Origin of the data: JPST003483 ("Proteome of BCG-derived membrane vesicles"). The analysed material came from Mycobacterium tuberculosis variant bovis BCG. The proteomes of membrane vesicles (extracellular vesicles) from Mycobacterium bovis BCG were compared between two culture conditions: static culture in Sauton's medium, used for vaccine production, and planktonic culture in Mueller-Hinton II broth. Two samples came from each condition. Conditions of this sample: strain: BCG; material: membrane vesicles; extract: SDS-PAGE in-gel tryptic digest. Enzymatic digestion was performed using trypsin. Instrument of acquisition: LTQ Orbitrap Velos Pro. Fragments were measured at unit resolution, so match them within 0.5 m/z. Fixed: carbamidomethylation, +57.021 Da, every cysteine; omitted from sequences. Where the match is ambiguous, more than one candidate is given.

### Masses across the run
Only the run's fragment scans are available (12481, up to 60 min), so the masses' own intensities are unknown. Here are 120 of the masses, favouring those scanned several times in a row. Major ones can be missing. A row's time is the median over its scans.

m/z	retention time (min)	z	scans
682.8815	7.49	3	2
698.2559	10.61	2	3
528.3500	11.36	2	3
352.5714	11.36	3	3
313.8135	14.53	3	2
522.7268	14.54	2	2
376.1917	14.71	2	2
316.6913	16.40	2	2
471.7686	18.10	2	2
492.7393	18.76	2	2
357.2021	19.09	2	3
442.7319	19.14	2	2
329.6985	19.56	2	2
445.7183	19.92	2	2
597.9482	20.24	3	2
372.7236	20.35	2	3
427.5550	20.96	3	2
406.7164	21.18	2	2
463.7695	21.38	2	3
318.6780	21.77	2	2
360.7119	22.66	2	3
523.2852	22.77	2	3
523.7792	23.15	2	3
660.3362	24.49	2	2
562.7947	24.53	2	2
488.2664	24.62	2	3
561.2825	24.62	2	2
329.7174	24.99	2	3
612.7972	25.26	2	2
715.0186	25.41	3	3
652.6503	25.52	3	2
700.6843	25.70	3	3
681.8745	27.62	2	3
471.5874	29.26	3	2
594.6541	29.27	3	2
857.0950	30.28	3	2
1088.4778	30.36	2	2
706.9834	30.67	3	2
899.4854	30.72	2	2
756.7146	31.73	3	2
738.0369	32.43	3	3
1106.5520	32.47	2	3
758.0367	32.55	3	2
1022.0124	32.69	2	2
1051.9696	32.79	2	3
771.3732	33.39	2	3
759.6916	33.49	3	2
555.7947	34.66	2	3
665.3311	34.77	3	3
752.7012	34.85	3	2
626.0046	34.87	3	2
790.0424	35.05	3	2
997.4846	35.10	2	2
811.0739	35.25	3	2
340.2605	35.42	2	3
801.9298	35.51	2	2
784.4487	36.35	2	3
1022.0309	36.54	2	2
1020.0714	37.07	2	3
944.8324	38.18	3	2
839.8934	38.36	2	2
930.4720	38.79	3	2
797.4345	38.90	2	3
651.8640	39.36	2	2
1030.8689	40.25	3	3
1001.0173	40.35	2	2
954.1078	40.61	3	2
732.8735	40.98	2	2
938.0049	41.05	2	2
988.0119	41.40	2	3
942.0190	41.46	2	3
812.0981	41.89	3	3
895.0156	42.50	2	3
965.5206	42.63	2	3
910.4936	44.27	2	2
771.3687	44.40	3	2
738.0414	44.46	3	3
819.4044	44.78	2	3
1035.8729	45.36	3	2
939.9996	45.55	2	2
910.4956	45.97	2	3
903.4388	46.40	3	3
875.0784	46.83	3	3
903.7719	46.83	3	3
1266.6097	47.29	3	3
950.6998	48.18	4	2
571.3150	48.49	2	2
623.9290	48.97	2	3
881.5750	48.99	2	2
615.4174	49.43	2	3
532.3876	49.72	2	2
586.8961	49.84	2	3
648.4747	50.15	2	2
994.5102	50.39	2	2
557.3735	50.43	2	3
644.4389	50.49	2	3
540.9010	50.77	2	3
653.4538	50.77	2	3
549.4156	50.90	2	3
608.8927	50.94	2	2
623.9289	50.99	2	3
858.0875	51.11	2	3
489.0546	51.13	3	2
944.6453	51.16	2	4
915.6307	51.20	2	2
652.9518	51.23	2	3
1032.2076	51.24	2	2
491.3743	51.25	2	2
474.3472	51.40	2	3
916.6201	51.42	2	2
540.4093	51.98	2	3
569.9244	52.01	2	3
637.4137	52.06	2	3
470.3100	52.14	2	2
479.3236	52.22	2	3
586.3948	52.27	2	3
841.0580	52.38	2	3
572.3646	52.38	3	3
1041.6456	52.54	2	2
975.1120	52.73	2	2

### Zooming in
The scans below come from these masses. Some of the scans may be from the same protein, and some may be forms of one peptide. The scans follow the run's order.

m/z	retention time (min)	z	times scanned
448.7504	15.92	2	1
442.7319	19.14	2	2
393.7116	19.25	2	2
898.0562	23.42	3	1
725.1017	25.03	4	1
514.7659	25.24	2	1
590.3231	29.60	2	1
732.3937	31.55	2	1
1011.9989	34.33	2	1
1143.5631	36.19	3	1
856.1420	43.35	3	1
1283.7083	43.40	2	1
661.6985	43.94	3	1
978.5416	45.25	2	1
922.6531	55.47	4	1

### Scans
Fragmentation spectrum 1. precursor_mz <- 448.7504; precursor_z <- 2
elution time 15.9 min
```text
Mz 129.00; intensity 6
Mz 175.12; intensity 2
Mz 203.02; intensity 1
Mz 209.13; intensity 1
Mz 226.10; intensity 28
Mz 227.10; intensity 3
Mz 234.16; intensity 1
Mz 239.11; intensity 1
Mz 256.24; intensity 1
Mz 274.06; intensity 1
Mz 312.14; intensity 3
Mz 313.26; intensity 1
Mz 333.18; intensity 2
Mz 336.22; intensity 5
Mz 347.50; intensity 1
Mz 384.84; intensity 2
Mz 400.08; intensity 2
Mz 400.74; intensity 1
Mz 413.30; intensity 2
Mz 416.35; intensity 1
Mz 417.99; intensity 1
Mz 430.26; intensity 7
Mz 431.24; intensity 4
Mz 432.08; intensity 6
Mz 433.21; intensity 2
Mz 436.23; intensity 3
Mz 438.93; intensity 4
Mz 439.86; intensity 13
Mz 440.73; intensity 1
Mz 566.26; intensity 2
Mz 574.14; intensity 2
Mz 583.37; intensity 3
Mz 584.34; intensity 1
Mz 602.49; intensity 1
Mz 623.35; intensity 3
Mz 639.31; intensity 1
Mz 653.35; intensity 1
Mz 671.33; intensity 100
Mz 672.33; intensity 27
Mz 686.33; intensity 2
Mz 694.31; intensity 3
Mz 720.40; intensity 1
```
Peak labels: none made
Best hit: unassigned

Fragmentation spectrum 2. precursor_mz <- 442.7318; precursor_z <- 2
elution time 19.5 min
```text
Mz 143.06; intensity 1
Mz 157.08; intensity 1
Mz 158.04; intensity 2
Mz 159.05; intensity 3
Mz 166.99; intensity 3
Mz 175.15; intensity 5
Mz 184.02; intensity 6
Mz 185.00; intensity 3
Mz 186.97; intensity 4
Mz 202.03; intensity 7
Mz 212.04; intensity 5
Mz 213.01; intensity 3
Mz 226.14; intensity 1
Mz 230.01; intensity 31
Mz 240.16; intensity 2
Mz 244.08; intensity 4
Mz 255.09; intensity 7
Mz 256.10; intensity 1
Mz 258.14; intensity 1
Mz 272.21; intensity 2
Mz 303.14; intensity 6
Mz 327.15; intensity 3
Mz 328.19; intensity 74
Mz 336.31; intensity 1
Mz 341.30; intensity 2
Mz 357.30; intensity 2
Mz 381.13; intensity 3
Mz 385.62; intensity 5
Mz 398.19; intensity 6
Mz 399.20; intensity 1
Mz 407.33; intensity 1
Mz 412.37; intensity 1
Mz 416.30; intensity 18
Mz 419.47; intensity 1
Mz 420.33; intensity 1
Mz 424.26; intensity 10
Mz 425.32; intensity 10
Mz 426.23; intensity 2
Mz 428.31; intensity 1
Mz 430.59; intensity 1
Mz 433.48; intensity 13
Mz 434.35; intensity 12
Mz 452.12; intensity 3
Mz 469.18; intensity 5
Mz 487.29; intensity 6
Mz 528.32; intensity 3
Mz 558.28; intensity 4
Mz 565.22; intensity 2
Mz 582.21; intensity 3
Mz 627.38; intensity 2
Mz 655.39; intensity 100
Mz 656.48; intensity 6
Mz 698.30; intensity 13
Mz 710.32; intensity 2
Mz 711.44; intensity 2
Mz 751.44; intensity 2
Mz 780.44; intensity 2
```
Peak labels: y1 +R at 175.15, y2 +Q at 303.14, y3 +L at 416.30, y4 +A at 487.29, y5 +A at 558.28, y6 +P at 655.39, y6 2+ at 328.19, b2 +ND at 230.01, b3 +P at 327.15, b5 +AA at 469.18, b6 +L at 582.21, b7 +Q at 710.32, b2-H2O at 212.04, b4-NH3 at 381.13, b5-NH3 at 452.12, a2 at 202.03, p-H2O 2+ at 433.48, y6 13C at 656.48
Best hit: NDPAALQR [0.99]
Protein: Integral membrane protein (A4S10_01296, A0A045JV63)

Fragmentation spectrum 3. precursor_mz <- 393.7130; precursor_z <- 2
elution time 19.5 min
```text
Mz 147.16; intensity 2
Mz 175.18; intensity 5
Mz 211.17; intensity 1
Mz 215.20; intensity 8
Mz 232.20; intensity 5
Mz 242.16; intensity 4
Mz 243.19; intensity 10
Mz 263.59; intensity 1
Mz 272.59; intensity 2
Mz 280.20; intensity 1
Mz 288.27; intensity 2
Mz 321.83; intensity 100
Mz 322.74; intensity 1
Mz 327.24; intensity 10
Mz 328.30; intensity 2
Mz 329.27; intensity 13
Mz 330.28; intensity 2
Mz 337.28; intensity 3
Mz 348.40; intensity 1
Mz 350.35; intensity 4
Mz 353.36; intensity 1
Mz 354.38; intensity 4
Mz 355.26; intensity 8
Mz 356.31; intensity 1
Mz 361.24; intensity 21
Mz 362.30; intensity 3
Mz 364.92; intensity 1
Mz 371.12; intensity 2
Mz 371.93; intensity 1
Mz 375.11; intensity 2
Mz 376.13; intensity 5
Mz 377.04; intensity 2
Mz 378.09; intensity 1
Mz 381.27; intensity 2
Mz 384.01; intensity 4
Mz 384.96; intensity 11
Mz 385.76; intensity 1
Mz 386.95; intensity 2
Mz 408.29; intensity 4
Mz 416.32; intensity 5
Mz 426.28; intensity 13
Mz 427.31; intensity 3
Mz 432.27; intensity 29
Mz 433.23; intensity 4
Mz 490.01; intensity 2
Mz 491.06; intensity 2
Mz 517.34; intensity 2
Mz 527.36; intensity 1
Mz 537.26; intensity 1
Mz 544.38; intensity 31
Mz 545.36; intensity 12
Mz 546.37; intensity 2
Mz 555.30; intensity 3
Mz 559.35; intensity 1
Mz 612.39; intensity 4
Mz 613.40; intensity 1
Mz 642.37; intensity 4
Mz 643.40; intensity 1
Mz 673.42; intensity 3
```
Peak labels: y1 +R at 175.18, y2 +G at 232.20, y3 +E at 361.24, y4 +A at 432.27, y5 +L at 545.36, y6 +P at 642.37, y6 2+ at 321.83, y7 2+ +G at 350.35, b3 +SGP at 242.16, b4 +L at 355.26, b5 +A at 426.28, b6 +E at 555.30, b7 +G at 612.39, y2-NH3 at 215.20, b4-H2O at 337.28, b5-H2O at 408.29, a4 at 327.24, p-H2O 2+ at 384.96, b4 13C at 356.31, y3 13C at 362.30, b5 13C at 427.31, y4 13C at 433.23, y5 13C at 546.37, b7 13C at 613.40, y6 13C at 643.40
Best hit: SGPLAEGR [0.90]
Protein: Integral membrane protein (A4S10_01296, A0A045JV63)

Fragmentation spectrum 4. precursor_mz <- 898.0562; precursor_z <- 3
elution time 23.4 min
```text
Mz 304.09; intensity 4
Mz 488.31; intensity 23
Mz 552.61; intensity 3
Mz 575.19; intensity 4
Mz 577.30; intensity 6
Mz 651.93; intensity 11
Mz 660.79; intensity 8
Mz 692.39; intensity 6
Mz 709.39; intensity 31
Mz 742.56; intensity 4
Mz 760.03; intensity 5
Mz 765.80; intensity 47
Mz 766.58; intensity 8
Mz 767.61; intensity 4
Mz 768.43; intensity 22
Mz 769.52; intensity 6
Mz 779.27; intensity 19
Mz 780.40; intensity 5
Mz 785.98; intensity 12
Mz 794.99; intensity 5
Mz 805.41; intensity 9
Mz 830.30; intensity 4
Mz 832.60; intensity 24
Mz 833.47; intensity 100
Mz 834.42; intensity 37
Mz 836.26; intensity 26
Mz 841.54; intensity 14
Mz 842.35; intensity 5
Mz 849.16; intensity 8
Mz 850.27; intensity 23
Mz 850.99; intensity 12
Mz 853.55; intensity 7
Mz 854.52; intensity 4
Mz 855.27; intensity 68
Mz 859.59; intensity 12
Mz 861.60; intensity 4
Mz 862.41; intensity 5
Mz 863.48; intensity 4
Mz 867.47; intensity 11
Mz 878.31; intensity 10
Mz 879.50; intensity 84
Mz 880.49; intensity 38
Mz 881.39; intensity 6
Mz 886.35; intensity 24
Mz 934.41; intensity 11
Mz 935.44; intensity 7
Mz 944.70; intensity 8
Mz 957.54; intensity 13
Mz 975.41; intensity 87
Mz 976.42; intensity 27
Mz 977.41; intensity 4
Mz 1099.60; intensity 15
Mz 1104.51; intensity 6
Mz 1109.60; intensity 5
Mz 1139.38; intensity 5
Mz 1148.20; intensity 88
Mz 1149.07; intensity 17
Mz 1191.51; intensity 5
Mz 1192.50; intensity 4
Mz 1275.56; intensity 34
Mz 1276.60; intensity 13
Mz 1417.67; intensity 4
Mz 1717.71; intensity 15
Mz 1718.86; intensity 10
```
Peak labels: y2 +ER at 304.09, y5 +TGD at 577.30, y6 +D at 692.39, y7 +S at 779.27, y8 +V at 878.31, y9 +P at 975.41, y9 2+ at 488.31, y10 +E at 1104.51, y11 +S at 1191.51, y12 2+ +E at 660.79, y13 +P at 1417.67, y13 2+ at 709.39, y16 2+ +PDE at 879.50, y17 2+ +E at 944.70, y20 2+ +PGR at 1099.60, y21 2+ +P at 1148.20, y21 3+ at 765.80, y23 3+ +PN at 836.26, y24 3+ +G at 855.27, b8 at 805.41, b9 +E at 934.41, b12 +PDE at 1275.56, b15 2+ +PES at 794.99, b16 +E at 1717.71, b16 2+ at 859.59, b18 2+ +PV at 957.54, y12-H2O 2+ at 651.93, b6-NH3 at 575.19, b15-H2O 2+ at 785.98, b16-H2O 2+ at 850.27, y7 13C at 780.40, b9 13C at 935.44, y9 13C at 976.42, y11 13C at 1192.50, b12 13C at 1276.60, b16 13C at 1718.86
Best hit: [Acetyl]-SGPNPPGREPDEPESEPVSDTGDER [0.99]
Protein: Probable transport accessory protein MmpS3 (mmpS3, P9WJT1)

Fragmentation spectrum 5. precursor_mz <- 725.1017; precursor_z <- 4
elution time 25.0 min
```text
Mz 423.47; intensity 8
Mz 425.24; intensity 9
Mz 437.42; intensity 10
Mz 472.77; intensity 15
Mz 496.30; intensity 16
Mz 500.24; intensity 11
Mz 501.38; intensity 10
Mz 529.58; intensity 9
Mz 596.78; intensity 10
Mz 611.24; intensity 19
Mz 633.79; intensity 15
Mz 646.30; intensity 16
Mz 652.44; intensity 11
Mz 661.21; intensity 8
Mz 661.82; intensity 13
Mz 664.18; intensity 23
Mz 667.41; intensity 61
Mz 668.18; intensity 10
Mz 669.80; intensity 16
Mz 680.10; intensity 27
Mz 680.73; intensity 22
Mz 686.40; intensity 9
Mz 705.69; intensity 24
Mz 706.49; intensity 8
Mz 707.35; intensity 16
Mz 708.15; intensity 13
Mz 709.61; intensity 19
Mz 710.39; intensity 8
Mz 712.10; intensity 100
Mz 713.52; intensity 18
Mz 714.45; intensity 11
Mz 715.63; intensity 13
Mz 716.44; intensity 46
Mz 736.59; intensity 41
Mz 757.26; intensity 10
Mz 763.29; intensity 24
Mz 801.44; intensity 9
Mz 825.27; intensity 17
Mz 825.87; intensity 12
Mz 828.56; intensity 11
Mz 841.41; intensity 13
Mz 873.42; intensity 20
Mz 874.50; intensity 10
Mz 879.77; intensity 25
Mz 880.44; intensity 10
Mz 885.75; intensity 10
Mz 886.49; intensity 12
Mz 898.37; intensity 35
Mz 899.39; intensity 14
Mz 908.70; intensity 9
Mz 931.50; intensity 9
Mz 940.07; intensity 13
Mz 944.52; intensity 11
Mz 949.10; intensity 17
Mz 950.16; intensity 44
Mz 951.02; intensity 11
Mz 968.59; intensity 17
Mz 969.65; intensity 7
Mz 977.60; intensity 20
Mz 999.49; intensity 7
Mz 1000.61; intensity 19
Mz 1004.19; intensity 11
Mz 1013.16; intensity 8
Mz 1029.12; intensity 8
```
Peak labels: y3 +YSR at 425.24, y4 +A at 496.30, y5 +D at 611.24, y7 +ET at 841.41, y8 +G at 898.37, y9 +T at 999.49, y18 2+ at 949.10, y19 2+ +G at 977.60, y20 2+ +A at 1013.16, b9 at 873.42, b9 2+ at 437.42, b10 +A at 944.52, b10 2+ at 472.77, b15 2+ at 680.10, b16 2+ +L at 736.59, b18 2+ +PS at 828.56, b20 2+ +DQ at 950.16, b21 2+ +T at 1000.61, b21 3+ at 667.41, b22 2+ +G at 1029.12, b9 13C at 874.50, y8 13C at 899.39
Best hit: ASGNHLPPVAGGGDKLPSDQTGETDAYSR [0.99]
Protein: Probable transport accessory protein MmpS3 (mmpS3, P9WJT1)

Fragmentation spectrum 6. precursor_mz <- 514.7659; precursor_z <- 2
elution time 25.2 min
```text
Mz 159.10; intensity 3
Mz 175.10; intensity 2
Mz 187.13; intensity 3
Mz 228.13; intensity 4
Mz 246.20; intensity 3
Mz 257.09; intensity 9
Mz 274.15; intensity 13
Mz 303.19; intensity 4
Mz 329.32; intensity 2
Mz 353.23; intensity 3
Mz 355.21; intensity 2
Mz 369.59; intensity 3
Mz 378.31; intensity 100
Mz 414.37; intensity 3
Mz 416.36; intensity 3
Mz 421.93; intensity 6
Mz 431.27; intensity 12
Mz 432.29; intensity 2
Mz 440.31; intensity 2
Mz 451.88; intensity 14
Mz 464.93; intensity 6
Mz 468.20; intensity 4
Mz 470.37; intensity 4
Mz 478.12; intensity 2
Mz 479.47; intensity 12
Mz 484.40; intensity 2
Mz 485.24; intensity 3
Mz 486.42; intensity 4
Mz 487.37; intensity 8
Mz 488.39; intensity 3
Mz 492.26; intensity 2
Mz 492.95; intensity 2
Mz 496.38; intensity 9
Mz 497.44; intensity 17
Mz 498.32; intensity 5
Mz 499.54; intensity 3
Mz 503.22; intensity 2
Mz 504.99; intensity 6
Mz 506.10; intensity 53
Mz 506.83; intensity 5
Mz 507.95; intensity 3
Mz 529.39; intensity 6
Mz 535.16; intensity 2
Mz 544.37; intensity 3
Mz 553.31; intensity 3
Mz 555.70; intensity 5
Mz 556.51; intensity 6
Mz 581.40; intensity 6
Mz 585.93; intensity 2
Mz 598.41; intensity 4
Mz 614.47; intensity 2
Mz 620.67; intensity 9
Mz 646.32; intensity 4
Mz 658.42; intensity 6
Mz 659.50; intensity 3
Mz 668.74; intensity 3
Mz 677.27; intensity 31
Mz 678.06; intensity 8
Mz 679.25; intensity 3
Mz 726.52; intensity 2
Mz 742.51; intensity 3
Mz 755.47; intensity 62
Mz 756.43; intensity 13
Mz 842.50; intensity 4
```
Peak labels: y1 +R at 175.10, y2 +Q at 303.19, y3 +Q at 431.27, y4 +I at 544.37, y5 +N at 658.42, y6 +P at 755.47, y6 2+ at 378.31, y7 +S at 842.50, b2 +WS at 274.15, b4 +PN at 485.24, b5 +I at 598.41, b6 +Q at 726.52, b2-NH3 at 257.09, b3-H2O at 353.23, b4-NH3 at 468.20, b5-NH3 at 581.40, a2 at 246.20, p-H2O 2+ at 506.10, y3 13C at 432.29, y5 13C at 659.50, y6 13C at 756.43
Best hit: WSPNIQQR [0.99]
Protein: Large ribosomal subunit protein bL28B (rpmB2, P9WHA9)

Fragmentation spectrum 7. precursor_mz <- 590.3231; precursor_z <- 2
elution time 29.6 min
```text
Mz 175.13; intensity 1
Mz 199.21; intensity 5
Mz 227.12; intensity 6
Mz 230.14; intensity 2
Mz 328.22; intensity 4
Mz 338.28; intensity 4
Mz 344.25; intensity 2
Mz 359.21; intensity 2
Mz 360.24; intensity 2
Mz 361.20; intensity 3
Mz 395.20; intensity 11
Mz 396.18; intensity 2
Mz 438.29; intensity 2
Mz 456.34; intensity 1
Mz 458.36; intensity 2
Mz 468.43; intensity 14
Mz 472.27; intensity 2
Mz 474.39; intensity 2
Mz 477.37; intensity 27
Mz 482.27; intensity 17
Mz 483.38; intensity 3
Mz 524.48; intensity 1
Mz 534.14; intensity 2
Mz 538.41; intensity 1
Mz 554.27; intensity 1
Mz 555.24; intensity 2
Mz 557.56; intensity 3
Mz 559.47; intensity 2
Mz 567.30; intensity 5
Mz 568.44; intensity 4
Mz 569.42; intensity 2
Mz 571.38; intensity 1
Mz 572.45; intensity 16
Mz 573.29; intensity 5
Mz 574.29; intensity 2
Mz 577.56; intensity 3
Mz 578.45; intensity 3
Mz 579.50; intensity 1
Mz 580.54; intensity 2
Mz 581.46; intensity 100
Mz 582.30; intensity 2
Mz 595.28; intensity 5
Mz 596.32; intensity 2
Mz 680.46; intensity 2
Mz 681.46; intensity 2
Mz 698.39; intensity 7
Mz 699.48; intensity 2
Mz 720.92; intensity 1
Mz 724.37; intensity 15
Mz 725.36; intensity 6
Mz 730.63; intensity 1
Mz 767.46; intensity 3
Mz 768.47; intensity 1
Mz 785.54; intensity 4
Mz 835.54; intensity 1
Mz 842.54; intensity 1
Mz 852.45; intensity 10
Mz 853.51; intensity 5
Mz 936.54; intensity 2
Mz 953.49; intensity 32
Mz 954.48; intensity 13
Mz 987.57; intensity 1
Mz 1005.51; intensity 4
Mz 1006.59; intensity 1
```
Peak labels: y2 +YR at 338.28, y3 +G at 395.20, y4 +S at 482.27, y5 +L at 595.28, y6 +E at 724.37, y7 +Q at 852.45, y8 +T at 953.49, y8 2+ at 477.37, b2 +LL at 227.12, b3 +T at 328.22, b6 +QEL at 698.39, b7 +S at 785.54, b9 +GY at 1005.51, y8-H2O 2+ at 468.43, b5-H2O at 567.30, b6-H2O at 680.46, b7-H2O at 767.46, a2 at 199.21, p-H2O 2+ at 581.46, y3 13C at 396.18, y4 13C at 483.38, y5 13C at 596.32, b6 13C at 699.48, y6 13C at 725.36, y7 13C at 853.51, y8 13C at 954.48, b9 13C at 1006.59
Best hit: LLTQELSGYR [0.99]
Protein: Integral membrane protein (A4S10_01296, A0A045JV63)

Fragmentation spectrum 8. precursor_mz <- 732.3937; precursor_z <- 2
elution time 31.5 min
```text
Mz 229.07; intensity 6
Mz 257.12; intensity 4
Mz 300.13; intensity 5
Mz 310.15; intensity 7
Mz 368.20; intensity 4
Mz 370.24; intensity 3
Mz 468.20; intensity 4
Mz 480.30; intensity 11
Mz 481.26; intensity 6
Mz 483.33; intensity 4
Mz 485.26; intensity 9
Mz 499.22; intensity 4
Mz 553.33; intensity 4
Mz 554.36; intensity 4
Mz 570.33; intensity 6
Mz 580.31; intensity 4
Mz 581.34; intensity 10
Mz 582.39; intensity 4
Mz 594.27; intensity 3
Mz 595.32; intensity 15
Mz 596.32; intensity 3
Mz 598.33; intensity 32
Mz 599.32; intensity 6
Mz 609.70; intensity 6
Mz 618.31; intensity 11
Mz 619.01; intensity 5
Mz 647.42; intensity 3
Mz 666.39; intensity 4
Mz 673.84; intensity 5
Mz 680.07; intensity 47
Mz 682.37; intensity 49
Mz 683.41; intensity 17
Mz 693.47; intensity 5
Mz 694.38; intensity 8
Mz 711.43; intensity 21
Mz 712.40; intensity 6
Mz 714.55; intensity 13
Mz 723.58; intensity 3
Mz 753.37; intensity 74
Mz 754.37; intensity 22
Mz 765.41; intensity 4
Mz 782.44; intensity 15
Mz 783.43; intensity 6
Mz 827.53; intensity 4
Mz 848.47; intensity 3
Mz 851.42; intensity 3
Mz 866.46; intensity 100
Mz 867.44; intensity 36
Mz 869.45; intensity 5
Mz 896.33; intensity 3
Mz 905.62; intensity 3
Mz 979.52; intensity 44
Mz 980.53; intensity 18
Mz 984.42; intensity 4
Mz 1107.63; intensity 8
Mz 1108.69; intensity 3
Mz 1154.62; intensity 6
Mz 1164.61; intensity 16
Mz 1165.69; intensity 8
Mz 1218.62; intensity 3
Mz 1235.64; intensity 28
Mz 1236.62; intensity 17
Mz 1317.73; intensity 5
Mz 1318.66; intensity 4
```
Peak labels: y2 +YK at 310.15, y4 +GL at 480.30, y5 +D at 595.32, y6 +S at 682.37, y7 +A at 753.37, y8 +L at 866.46, y9 +I at 979.52, y10 +Q at 1107.63, y11 +G at 1164.61, y12 +A at 1235.64, y12 2+ at 618.31, b2 +VE at 229.07, b3 +A at 300.13, b5 +GQ at 485.26, b6 +I at 598.33, b7 +L at 711.43, b8 +A at 782.44, b9 +S at 869.45, b10 +D at 984.42, b12 +GL at 1154.62, b13 +Y at 1317.73, y8-H2O at 848.47, y12-NH3 at 1218.62, b5-NH3 at 468.20, b6-H2O at 580.31, b6-NH3 at 581.34, b7-H2O at 693.47, b7-NH3 at 694.38, b8-NH3 at 765.41, b9-H2O at 851.42, a6 at 570.33, p-H2O 2+ at 723.58, b6-NH3 13C at 582.39, y5 13C at 596.32, b6 13C at 599.32, y6 13C at 683.41, b7 13C at 712.40, y7 13C at 754.37, b8 13C at 783.43, y8 13C at 867.44, y9 13C at 980.53, y10 13C at 1108.69, y11 13C at 1165.69, y12 13C at 1236.62, b13 13C at 1318.66
Best hit: VEAGQILASDGLYK [0.99]
Protein: Integral membrane protein (A4S10_01296, A0A045JV63)

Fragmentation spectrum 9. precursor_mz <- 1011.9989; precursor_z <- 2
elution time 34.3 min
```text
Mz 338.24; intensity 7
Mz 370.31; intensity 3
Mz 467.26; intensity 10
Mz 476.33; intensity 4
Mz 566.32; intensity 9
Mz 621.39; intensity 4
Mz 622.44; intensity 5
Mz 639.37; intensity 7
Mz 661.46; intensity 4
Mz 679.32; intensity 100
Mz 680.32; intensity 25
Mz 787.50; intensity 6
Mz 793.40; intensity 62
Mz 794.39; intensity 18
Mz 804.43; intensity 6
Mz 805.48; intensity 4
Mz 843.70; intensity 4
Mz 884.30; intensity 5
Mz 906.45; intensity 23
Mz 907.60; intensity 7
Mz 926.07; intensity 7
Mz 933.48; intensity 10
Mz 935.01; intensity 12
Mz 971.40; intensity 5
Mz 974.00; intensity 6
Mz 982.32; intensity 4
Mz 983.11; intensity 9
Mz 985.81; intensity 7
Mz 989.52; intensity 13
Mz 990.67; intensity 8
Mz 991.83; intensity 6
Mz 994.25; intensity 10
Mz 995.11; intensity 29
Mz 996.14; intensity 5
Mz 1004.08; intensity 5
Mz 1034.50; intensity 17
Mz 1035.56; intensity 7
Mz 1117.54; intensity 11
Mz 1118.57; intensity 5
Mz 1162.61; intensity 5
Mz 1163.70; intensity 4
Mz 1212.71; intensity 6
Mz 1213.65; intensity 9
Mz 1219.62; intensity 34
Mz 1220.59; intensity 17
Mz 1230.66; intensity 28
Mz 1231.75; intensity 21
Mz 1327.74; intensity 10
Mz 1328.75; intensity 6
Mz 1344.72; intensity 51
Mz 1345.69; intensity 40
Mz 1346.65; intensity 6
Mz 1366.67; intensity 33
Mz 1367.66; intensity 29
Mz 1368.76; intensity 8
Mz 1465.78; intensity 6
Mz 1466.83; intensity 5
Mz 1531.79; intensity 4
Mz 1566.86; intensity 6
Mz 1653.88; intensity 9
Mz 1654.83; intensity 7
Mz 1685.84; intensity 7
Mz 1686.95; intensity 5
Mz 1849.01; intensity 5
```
Peak labels: y2 +YR at 338.24, y3 +E at 467.26, y5 +PD at 679.32, y6 +N at 793.40, y7 +L at 906.45, y8 +Q at 1034.50, y9 +Q at 1162.61, y10 +G at 1219.62, y11 +F at 1366.67, y12 +V at 1465.78, y13 +T at 1566.86, y14 +S at 1653.88, b4 at 370.31, b8 at 804.43, b10 +GQ at 989.52, b11 +Q at 1117.54, b12 +L at 1230.66, b13 +N at 1344.72, b16 +PDE at 1685.84, b17 +Y at 1849.01, y5-H2O at 661.46, b7-H2O at 639.37, b8-NH3 at 787.50, b10-H2O at 971.40, b12-H2O at 1212.71, b12-NH3 at 1213.65, b13-NH3 at 1327.74, y5 13C at 680.32, y6 13C at 794.39, b8 13C at 805.48, y7 13C at 907.60, b10 13C at 990.67, y8 13C at 1035.56, b11 13C at 1118.57, y9 13C at 1163.70, y10 13C at 1220.59, b12 13C at 1231.75, b13-NH3 13C at 1328.75, b13 13C at 1345.69, y11 13C at 1367.66, y12 13C at 1466.83, y14 13C at 1654.83, b16 13C at 1686.95
Best hit: NAAISTVFGQQLNPDEYR [0.99]
Protein: Fatty acid desaturase (J8J21_10255, A0ABD4PZ26)

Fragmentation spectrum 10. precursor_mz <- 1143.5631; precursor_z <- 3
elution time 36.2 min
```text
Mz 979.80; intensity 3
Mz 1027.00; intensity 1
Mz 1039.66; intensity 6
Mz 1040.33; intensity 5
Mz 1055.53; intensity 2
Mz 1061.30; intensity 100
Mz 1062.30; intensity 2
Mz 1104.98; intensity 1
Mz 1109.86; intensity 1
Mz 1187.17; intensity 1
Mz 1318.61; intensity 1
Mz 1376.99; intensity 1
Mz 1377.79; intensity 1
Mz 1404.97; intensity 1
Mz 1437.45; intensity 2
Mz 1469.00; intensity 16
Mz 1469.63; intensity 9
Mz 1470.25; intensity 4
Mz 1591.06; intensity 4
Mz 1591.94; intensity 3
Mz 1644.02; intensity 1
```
Peak labels: y18 2+ at 1039.66, y26 2+ at 1469.00, y28 2+ +PM[Oxidation] at 1591.06, y28 3+ at 1061.30, y9-NH3 at 1055.53
Best hit: TFPM[Oxidation]PSPFLVM[Oxidation]ATQNPIEHEGVYPLPEAQR [0.35]
Protein: Chaperone MoxR1 (moxR1, Q79FN7), if the peptide is right

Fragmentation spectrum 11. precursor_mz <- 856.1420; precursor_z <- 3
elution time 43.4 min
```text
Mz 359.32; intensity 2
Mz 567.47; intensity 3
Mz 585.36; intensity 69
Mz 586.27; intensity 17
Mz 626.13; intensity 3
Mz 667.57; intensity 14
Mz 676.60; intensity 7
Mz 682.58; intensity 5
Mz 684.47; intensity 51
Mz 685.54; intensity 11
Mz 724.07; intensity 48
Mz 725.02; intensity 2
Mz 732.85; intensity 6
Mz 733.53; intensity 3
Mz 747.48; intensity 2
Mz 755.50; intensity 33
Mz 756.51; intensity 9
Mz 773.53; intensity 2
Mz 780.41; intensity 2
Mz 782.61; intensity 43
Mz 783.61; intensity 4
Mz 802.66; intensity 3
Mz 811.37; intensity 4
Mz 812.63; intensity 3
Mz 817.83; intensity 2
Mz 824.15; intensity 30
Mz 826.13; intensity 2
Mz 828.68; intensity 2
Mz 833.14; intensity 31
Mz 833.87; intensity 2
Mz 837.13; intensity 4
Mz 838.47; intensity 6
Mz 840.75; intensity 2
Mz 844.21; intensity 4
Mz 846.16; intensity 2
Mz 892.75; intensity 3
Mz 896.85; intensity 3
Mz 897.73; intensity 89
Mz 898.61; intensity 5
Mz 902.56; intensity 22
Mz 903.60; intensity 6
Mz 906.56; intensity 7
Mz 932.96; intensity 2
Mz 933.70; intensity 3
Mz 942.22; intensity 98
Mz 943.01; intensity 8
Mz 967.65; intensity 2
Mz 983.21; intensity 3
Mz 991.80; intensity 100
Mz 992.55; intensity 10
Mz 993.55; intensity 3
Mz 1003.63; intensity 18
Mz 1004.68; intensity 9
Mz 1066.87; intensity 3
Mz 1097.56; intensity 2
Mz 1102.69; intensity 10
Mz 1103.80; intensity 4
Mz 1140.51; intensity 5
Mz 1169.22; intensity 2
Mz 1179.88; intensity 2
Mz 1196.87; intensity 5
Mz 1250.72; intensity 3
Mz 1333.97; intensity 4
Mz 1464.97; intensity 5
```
Peak labels: y3 +ALR at 359.32, y5 +PE at 585.36, y6 +V at 684.47, y7 +A at 755.50, y8 +F at 902.56, y9 +T at 1003.63, y10 +V at 1102.69, b13 at 1250.72, b13 2+ at 626.13, b14 2+ +T at 676.60, b15 +L at 1464.97, b15 2+ at 732.85, b16 2+ +V at 782.61, b17 2+ +T at 833.14, b18 2+ +F at 906.56, b19 2+ +A at 942.22, b20 2+ +V at 991.80, b24 2+ at 1196.87, b14-H2O 2+ at 667.57, b15-H2O 2+ at 724.07, b16-H2O 2+ at 773.53, b17-H2O 2+ at 824.15, b18-H2O 2+ at 897.73, y5 13C at 586.27, y6 13C at 685.54, y7 13C at 756.51, y8 13C at 903.60, y9 13C at 1004.68, y10 13C at 1103.80
Best hit: IPVASVDPITADATLVTFAVPEALR [0.99]
Protein: Fatty acid desaturase (J8J21_10255, A0ABD4PZ26)

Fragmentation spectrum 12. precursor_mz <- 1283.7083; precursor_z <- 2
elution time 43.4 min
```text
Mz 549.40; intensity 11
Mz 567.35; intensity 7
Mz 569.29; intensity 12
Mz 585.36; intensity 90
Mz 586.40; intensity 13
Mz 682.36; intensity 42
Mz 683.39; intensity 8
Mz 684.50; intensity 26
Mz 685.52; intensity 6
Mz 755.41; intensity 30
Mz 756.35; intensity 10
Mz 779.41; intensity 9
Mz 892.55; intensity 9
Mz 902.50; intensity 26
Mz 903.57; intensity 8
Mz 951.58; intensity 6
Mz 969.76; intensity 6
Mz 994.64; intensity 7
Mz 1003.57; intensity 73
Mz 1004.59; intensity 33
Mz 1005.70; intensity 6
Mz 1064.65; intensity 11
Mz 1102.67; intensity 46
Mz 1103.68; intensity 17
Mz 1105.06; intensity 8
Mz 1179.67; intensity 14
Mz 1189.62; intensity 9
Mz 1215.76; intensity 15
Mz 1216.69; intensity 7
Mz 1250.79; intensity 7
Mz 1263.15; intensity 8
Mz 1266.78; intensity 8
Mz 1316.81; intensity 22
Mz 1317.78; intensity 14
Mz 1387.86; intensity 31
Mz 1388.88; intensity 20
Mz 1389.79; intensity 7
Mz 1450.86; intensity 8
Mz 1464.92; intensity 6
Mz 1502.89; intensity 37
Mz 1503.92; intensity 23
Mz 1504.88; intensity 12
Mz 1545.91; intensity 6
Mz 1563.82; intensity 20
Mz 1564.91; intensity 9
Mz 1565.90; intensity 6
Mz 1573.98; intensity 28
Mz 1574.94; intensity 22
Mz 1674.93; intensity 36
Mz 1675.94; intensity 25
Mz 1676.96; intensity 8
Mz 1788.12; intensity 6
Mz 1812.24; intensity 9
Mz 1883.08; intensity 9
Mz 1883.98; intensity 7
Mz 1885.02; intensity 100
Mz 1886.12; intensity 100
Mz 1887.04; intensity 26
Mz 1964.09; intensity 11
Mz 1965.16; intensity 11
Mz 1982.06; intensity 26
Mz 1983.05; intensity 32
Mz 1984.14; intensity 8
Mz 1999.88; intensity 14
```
The same neutral mass as scan 11, in a different charge state and at about the same time. The peaks in common include scan 11's b13, b15, y5, y6, y7, y8, y9 and y10.
Peak labels: y5 at 585.36, y6 +V at 684.50, y7 +A at 755.41, y8 +F at 902.50, y9 +T at 1003.57, y10 +V at 1102.67, y11 +L at 1215.76, y12 +T at 1316.81, y13 +A at 1387.86, y14 +D at 1502.89, y15 +A at 1573.98, y16 +T at 1674.93, y17 +I at 1788.12, y18 +P at 1885.02, b7 at 682.36, b8 +P at 779.41, b9 +I at 892.55, b11 +TA at 1064.65, b12 +D at 1179.67, b13 +A at 1250.79, b15 +TL at 1464.92, b16 +V at 1563.82, b19 +TFA at 1883.08, b20 +V at 1982.06, b6-H2O at 549.40, b16-H2O at 1545.91, b20-H2O at 1964.09, y5 13C at 586.40, b7 13C at 683.39, y6 13C at 685.52, y7 13C at 756.35, y8 13C at 903.57, y9 13C at 1004.59, y10 13C at 1103.68, y11 13C at 1216.69, y12 13C at 1317.78, y13 13C at 1388.88, y14 13C at 1503.92, b16 13C at 1564.91, y15 13C at 1574.94, y16 13C at 1675.94, b19 13C at 1883.98, y18 13C at 1886.12, b20-H2O 13C at 1965.16, b20 13C at 1983.05
Best hit: IPVASVDPITADATLVTFAVPEALR [0.99]
Protein: Fatty acid desaturase (J8J21_10255, A0ABD4PZ26)

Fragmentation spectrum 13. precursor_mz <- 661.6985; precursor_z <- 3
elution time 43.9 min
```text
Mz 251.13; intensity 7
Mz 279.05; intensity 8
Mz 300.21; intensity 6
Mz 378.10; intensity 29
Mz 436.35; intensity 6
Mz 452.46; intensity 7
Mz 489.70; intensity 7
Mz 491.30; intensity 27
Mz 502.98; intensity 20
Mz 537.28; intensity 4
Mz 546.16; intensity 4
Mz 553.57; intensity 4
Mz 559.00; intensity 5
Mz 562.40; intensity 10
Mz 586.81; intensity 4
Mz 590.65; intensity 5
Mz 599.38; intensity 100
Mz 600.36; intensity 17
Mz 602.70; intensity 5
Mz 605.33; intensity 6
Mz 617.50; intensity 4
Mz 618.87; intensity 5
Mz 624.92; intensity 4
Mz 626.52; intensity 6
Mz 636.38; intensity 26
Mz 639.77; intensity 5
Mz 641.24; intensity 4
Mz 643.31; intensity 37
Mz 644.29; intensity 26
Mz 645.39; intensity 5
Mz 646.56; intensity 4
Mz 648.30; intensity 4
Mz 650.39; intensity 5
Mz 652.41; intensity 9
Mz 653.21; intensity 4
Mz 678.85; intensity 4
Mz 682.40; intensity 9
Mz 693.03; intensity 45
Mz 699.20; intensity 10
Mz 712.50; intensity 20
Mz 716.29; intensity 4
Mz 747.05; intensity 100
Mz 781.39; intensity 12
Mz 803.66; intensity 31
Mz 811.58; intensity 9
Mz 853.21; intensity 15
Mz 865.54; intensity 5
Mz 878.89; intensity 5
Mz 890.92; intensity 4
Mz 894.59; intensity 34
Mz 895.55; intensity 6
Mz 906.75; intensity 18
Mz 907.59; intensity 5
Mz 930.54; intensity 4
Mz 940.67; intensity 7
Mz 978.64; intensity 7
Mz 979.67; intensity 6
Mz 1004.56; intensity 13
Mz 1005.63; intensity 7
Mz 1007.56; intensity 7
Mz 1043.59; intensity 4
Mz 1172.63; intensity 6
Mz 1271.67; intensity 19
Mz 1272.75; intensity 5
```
Peak labels: y5 at 599.38, y5 2+ at 300.21, y6 +I at 712.50, y7 +V at 811.58, y8 +E at 940.67, y13 2+ at 747.05, y14 2+ +I at 803.66, y15 2+ +V at 853.21, b2 +DY at 279.05, b3 +V at 378.10, b4 +I at 491.30, b6 +PQ at 716.29, b8 +DV at 930.54, b9 +I at 1043.59, b10 +E at 1172.63, b10 2+ at 586.81, b11 +V at 1271.67, b11 2+ at 636.38, b12 2+ +I at 693.03, a2 at 251.13, y5 13C at 600.36, b11 13C at 1272.75
Best hit: DYVIPQDVIEVIPDVLR [0.99]
Protein: Chaperone MoxR1 (moxR1, Q79FN7)

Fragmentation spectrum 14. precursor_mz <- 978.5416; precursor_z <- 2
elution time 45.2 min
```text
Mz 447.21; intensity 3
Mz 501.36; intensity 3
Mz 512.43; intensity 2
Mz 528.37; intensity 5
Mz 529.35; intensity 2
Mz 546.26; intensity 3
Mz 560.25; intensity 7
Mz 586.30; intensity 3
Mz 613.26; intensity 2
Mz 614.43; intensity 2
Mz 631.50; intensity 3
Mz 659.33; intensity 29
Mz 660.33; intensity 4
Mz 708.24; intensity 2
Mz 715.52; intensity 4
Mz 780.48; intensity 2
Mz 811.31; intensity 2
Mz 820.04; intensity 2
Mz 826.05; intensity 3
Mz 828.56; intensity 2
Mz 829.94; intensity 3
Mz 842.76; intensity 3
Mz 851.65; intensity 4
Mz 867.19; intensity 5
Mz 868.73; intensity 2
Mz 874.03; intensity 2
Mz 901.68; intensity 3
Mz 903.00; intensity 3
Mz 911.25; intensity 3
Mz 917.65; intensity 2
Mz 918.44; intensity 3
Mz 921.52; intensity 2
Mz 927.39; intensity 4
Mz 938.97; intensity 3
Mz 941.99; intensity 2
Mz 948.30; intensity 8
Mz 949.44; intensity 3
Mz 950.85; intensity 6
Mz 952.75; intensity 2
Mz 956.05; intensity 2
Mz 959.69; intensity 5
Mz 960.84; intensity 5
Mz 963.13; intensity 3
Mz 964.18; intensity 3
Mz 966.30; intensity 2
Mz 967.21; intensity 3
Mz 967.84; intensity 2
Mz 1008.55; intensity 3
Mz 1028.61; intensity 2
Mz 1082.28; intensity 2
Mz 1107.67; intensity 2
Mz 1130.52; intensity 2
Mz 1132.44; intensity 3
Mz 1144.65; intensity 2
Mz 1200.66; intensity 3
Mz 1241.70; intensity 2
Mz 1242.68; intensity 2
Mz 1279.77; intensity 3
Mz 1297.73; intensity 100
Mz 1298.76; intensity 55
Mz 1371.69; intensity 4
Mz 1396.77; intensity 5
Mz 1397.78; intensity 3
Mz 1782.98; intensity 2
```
Peak labels: y5 at 529.35, y6 +G at 586.30, y7 +E at 715.52, y8 +L at 828.56, y10 +SI at 1028.61, y12 +GD at 1200.66, y13 +P at 1297.73, y14 +V at 1396.77, b4 at 447.21, b5 +L at 560.25, b6 +V at 659.33, b12 at 1241.70, y13-H2O at 1279.77, a6 at 631.50, b6 13C at 660.33, b12 13C at 1242.68, y13 13C at 1298.76, y14 13C at 1397.78
Best hit: AIFDLVPGDSILEGALGLR [0.99]
Protein: Fatty acid desaturase (J8J21_10255, A0ABD4PZ26)

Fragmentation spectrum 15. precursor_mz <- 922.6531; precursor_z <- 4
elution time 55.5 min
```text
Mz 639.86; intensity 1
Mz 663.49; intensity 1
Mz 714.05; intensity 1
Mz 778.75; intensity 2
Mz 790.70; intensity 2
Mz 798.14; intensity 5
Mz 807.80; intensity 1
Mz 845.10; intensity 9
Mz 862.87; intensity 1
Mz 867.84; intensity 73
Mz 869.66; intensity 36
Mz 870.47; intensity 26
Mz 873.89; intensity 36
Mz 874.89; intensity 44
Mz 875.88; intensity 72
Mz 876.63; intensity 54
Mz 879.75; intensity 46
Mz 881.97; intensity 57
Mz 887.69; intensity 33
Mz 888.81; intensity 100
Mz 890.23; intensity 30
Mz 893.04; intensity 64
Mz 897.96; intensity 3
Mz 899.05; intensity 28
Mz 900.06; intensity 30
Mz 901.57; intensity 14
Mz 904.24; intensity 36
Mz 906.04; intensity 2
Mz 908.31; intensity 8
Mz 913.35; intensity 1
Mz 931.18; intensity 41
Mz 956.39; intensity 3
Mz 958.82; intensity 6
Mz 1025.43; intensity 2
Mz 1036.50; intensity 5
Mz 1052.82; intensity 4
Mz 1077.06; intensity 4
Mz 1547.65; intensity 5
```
Peak labels: none made
Best hit: unidentified

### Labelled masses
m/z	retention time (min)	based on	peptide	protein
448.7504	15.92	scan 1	unassigned	-
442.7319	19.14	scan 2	NDPAALQR	Integral membrane protein (A0A045JV63)
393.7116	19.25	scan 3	SGPLAEGR	Integral membrane protein (A0A045JV63)
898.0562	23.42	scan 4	[Acetyl]-SGPNPPGREPDEPESEPVSDTGDER	mmpS3
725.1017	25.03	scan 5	ASGNHLPPVAGGGDKLPSDQTGETDAYSR	mmpS3
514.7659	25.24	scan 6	WSPNIQQR	rpmB2
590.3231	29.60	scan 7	LLTQELSGYR	Integral membrane protein (A0A045JV63)
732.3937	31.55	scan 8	VEAGQILASDGLYK	Integral membrane protein (A0A045JV63)
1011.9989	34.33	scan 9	NAAISTVFGQQLNPDEYR	Fatty acid desaturase (A0ABD4PZ26)
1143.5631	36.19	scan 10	TFPM[Oxidation]PSPFLVM[Oxidation]ATQNPIEHEGVYPLPEAQR (only a guess)	moxR1, if the peptide is right
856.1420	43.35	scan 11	IPVASVDPITADATLVTFAVPEALR	Fatty acid desaturase (A0ABD4PZ26)
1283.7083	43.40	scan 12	IPVASVDPITADATLVTFAVPEALR	Fatty acid desaturase (A0ABD4PZ26)
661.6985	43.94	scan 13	DYVIPQDVIEVIPDVLR	moxR1
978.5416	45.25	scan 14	AIFDLVPGDSILEGALGLR	Fatty acid desaturase (A0ABD4PZ26)
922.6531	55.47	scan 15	unassigned	-

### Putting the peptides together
- Scans 2, 3, 7 and 8: 4 peptides of Integral membrane protein (A4S10_01296, A0A045JV63). These scans cover residues 55-62, 66-73, 140-153 and 200-209 of its 224 residues.
- Scans 4 and 5: 2 peptides of Probable transport accessory protein MmpS3 (mmpS3, P9WJT1). These scans cover residues 2-55 of its 299 residues.
- Scans 9, 11, 12 and 14: 3 peptides of Fatty acid desaturase (J8J21_10255, A0ABD4PZ26). These scans cover residues 295-312, 343-367 and 607-625 of its 685 residues.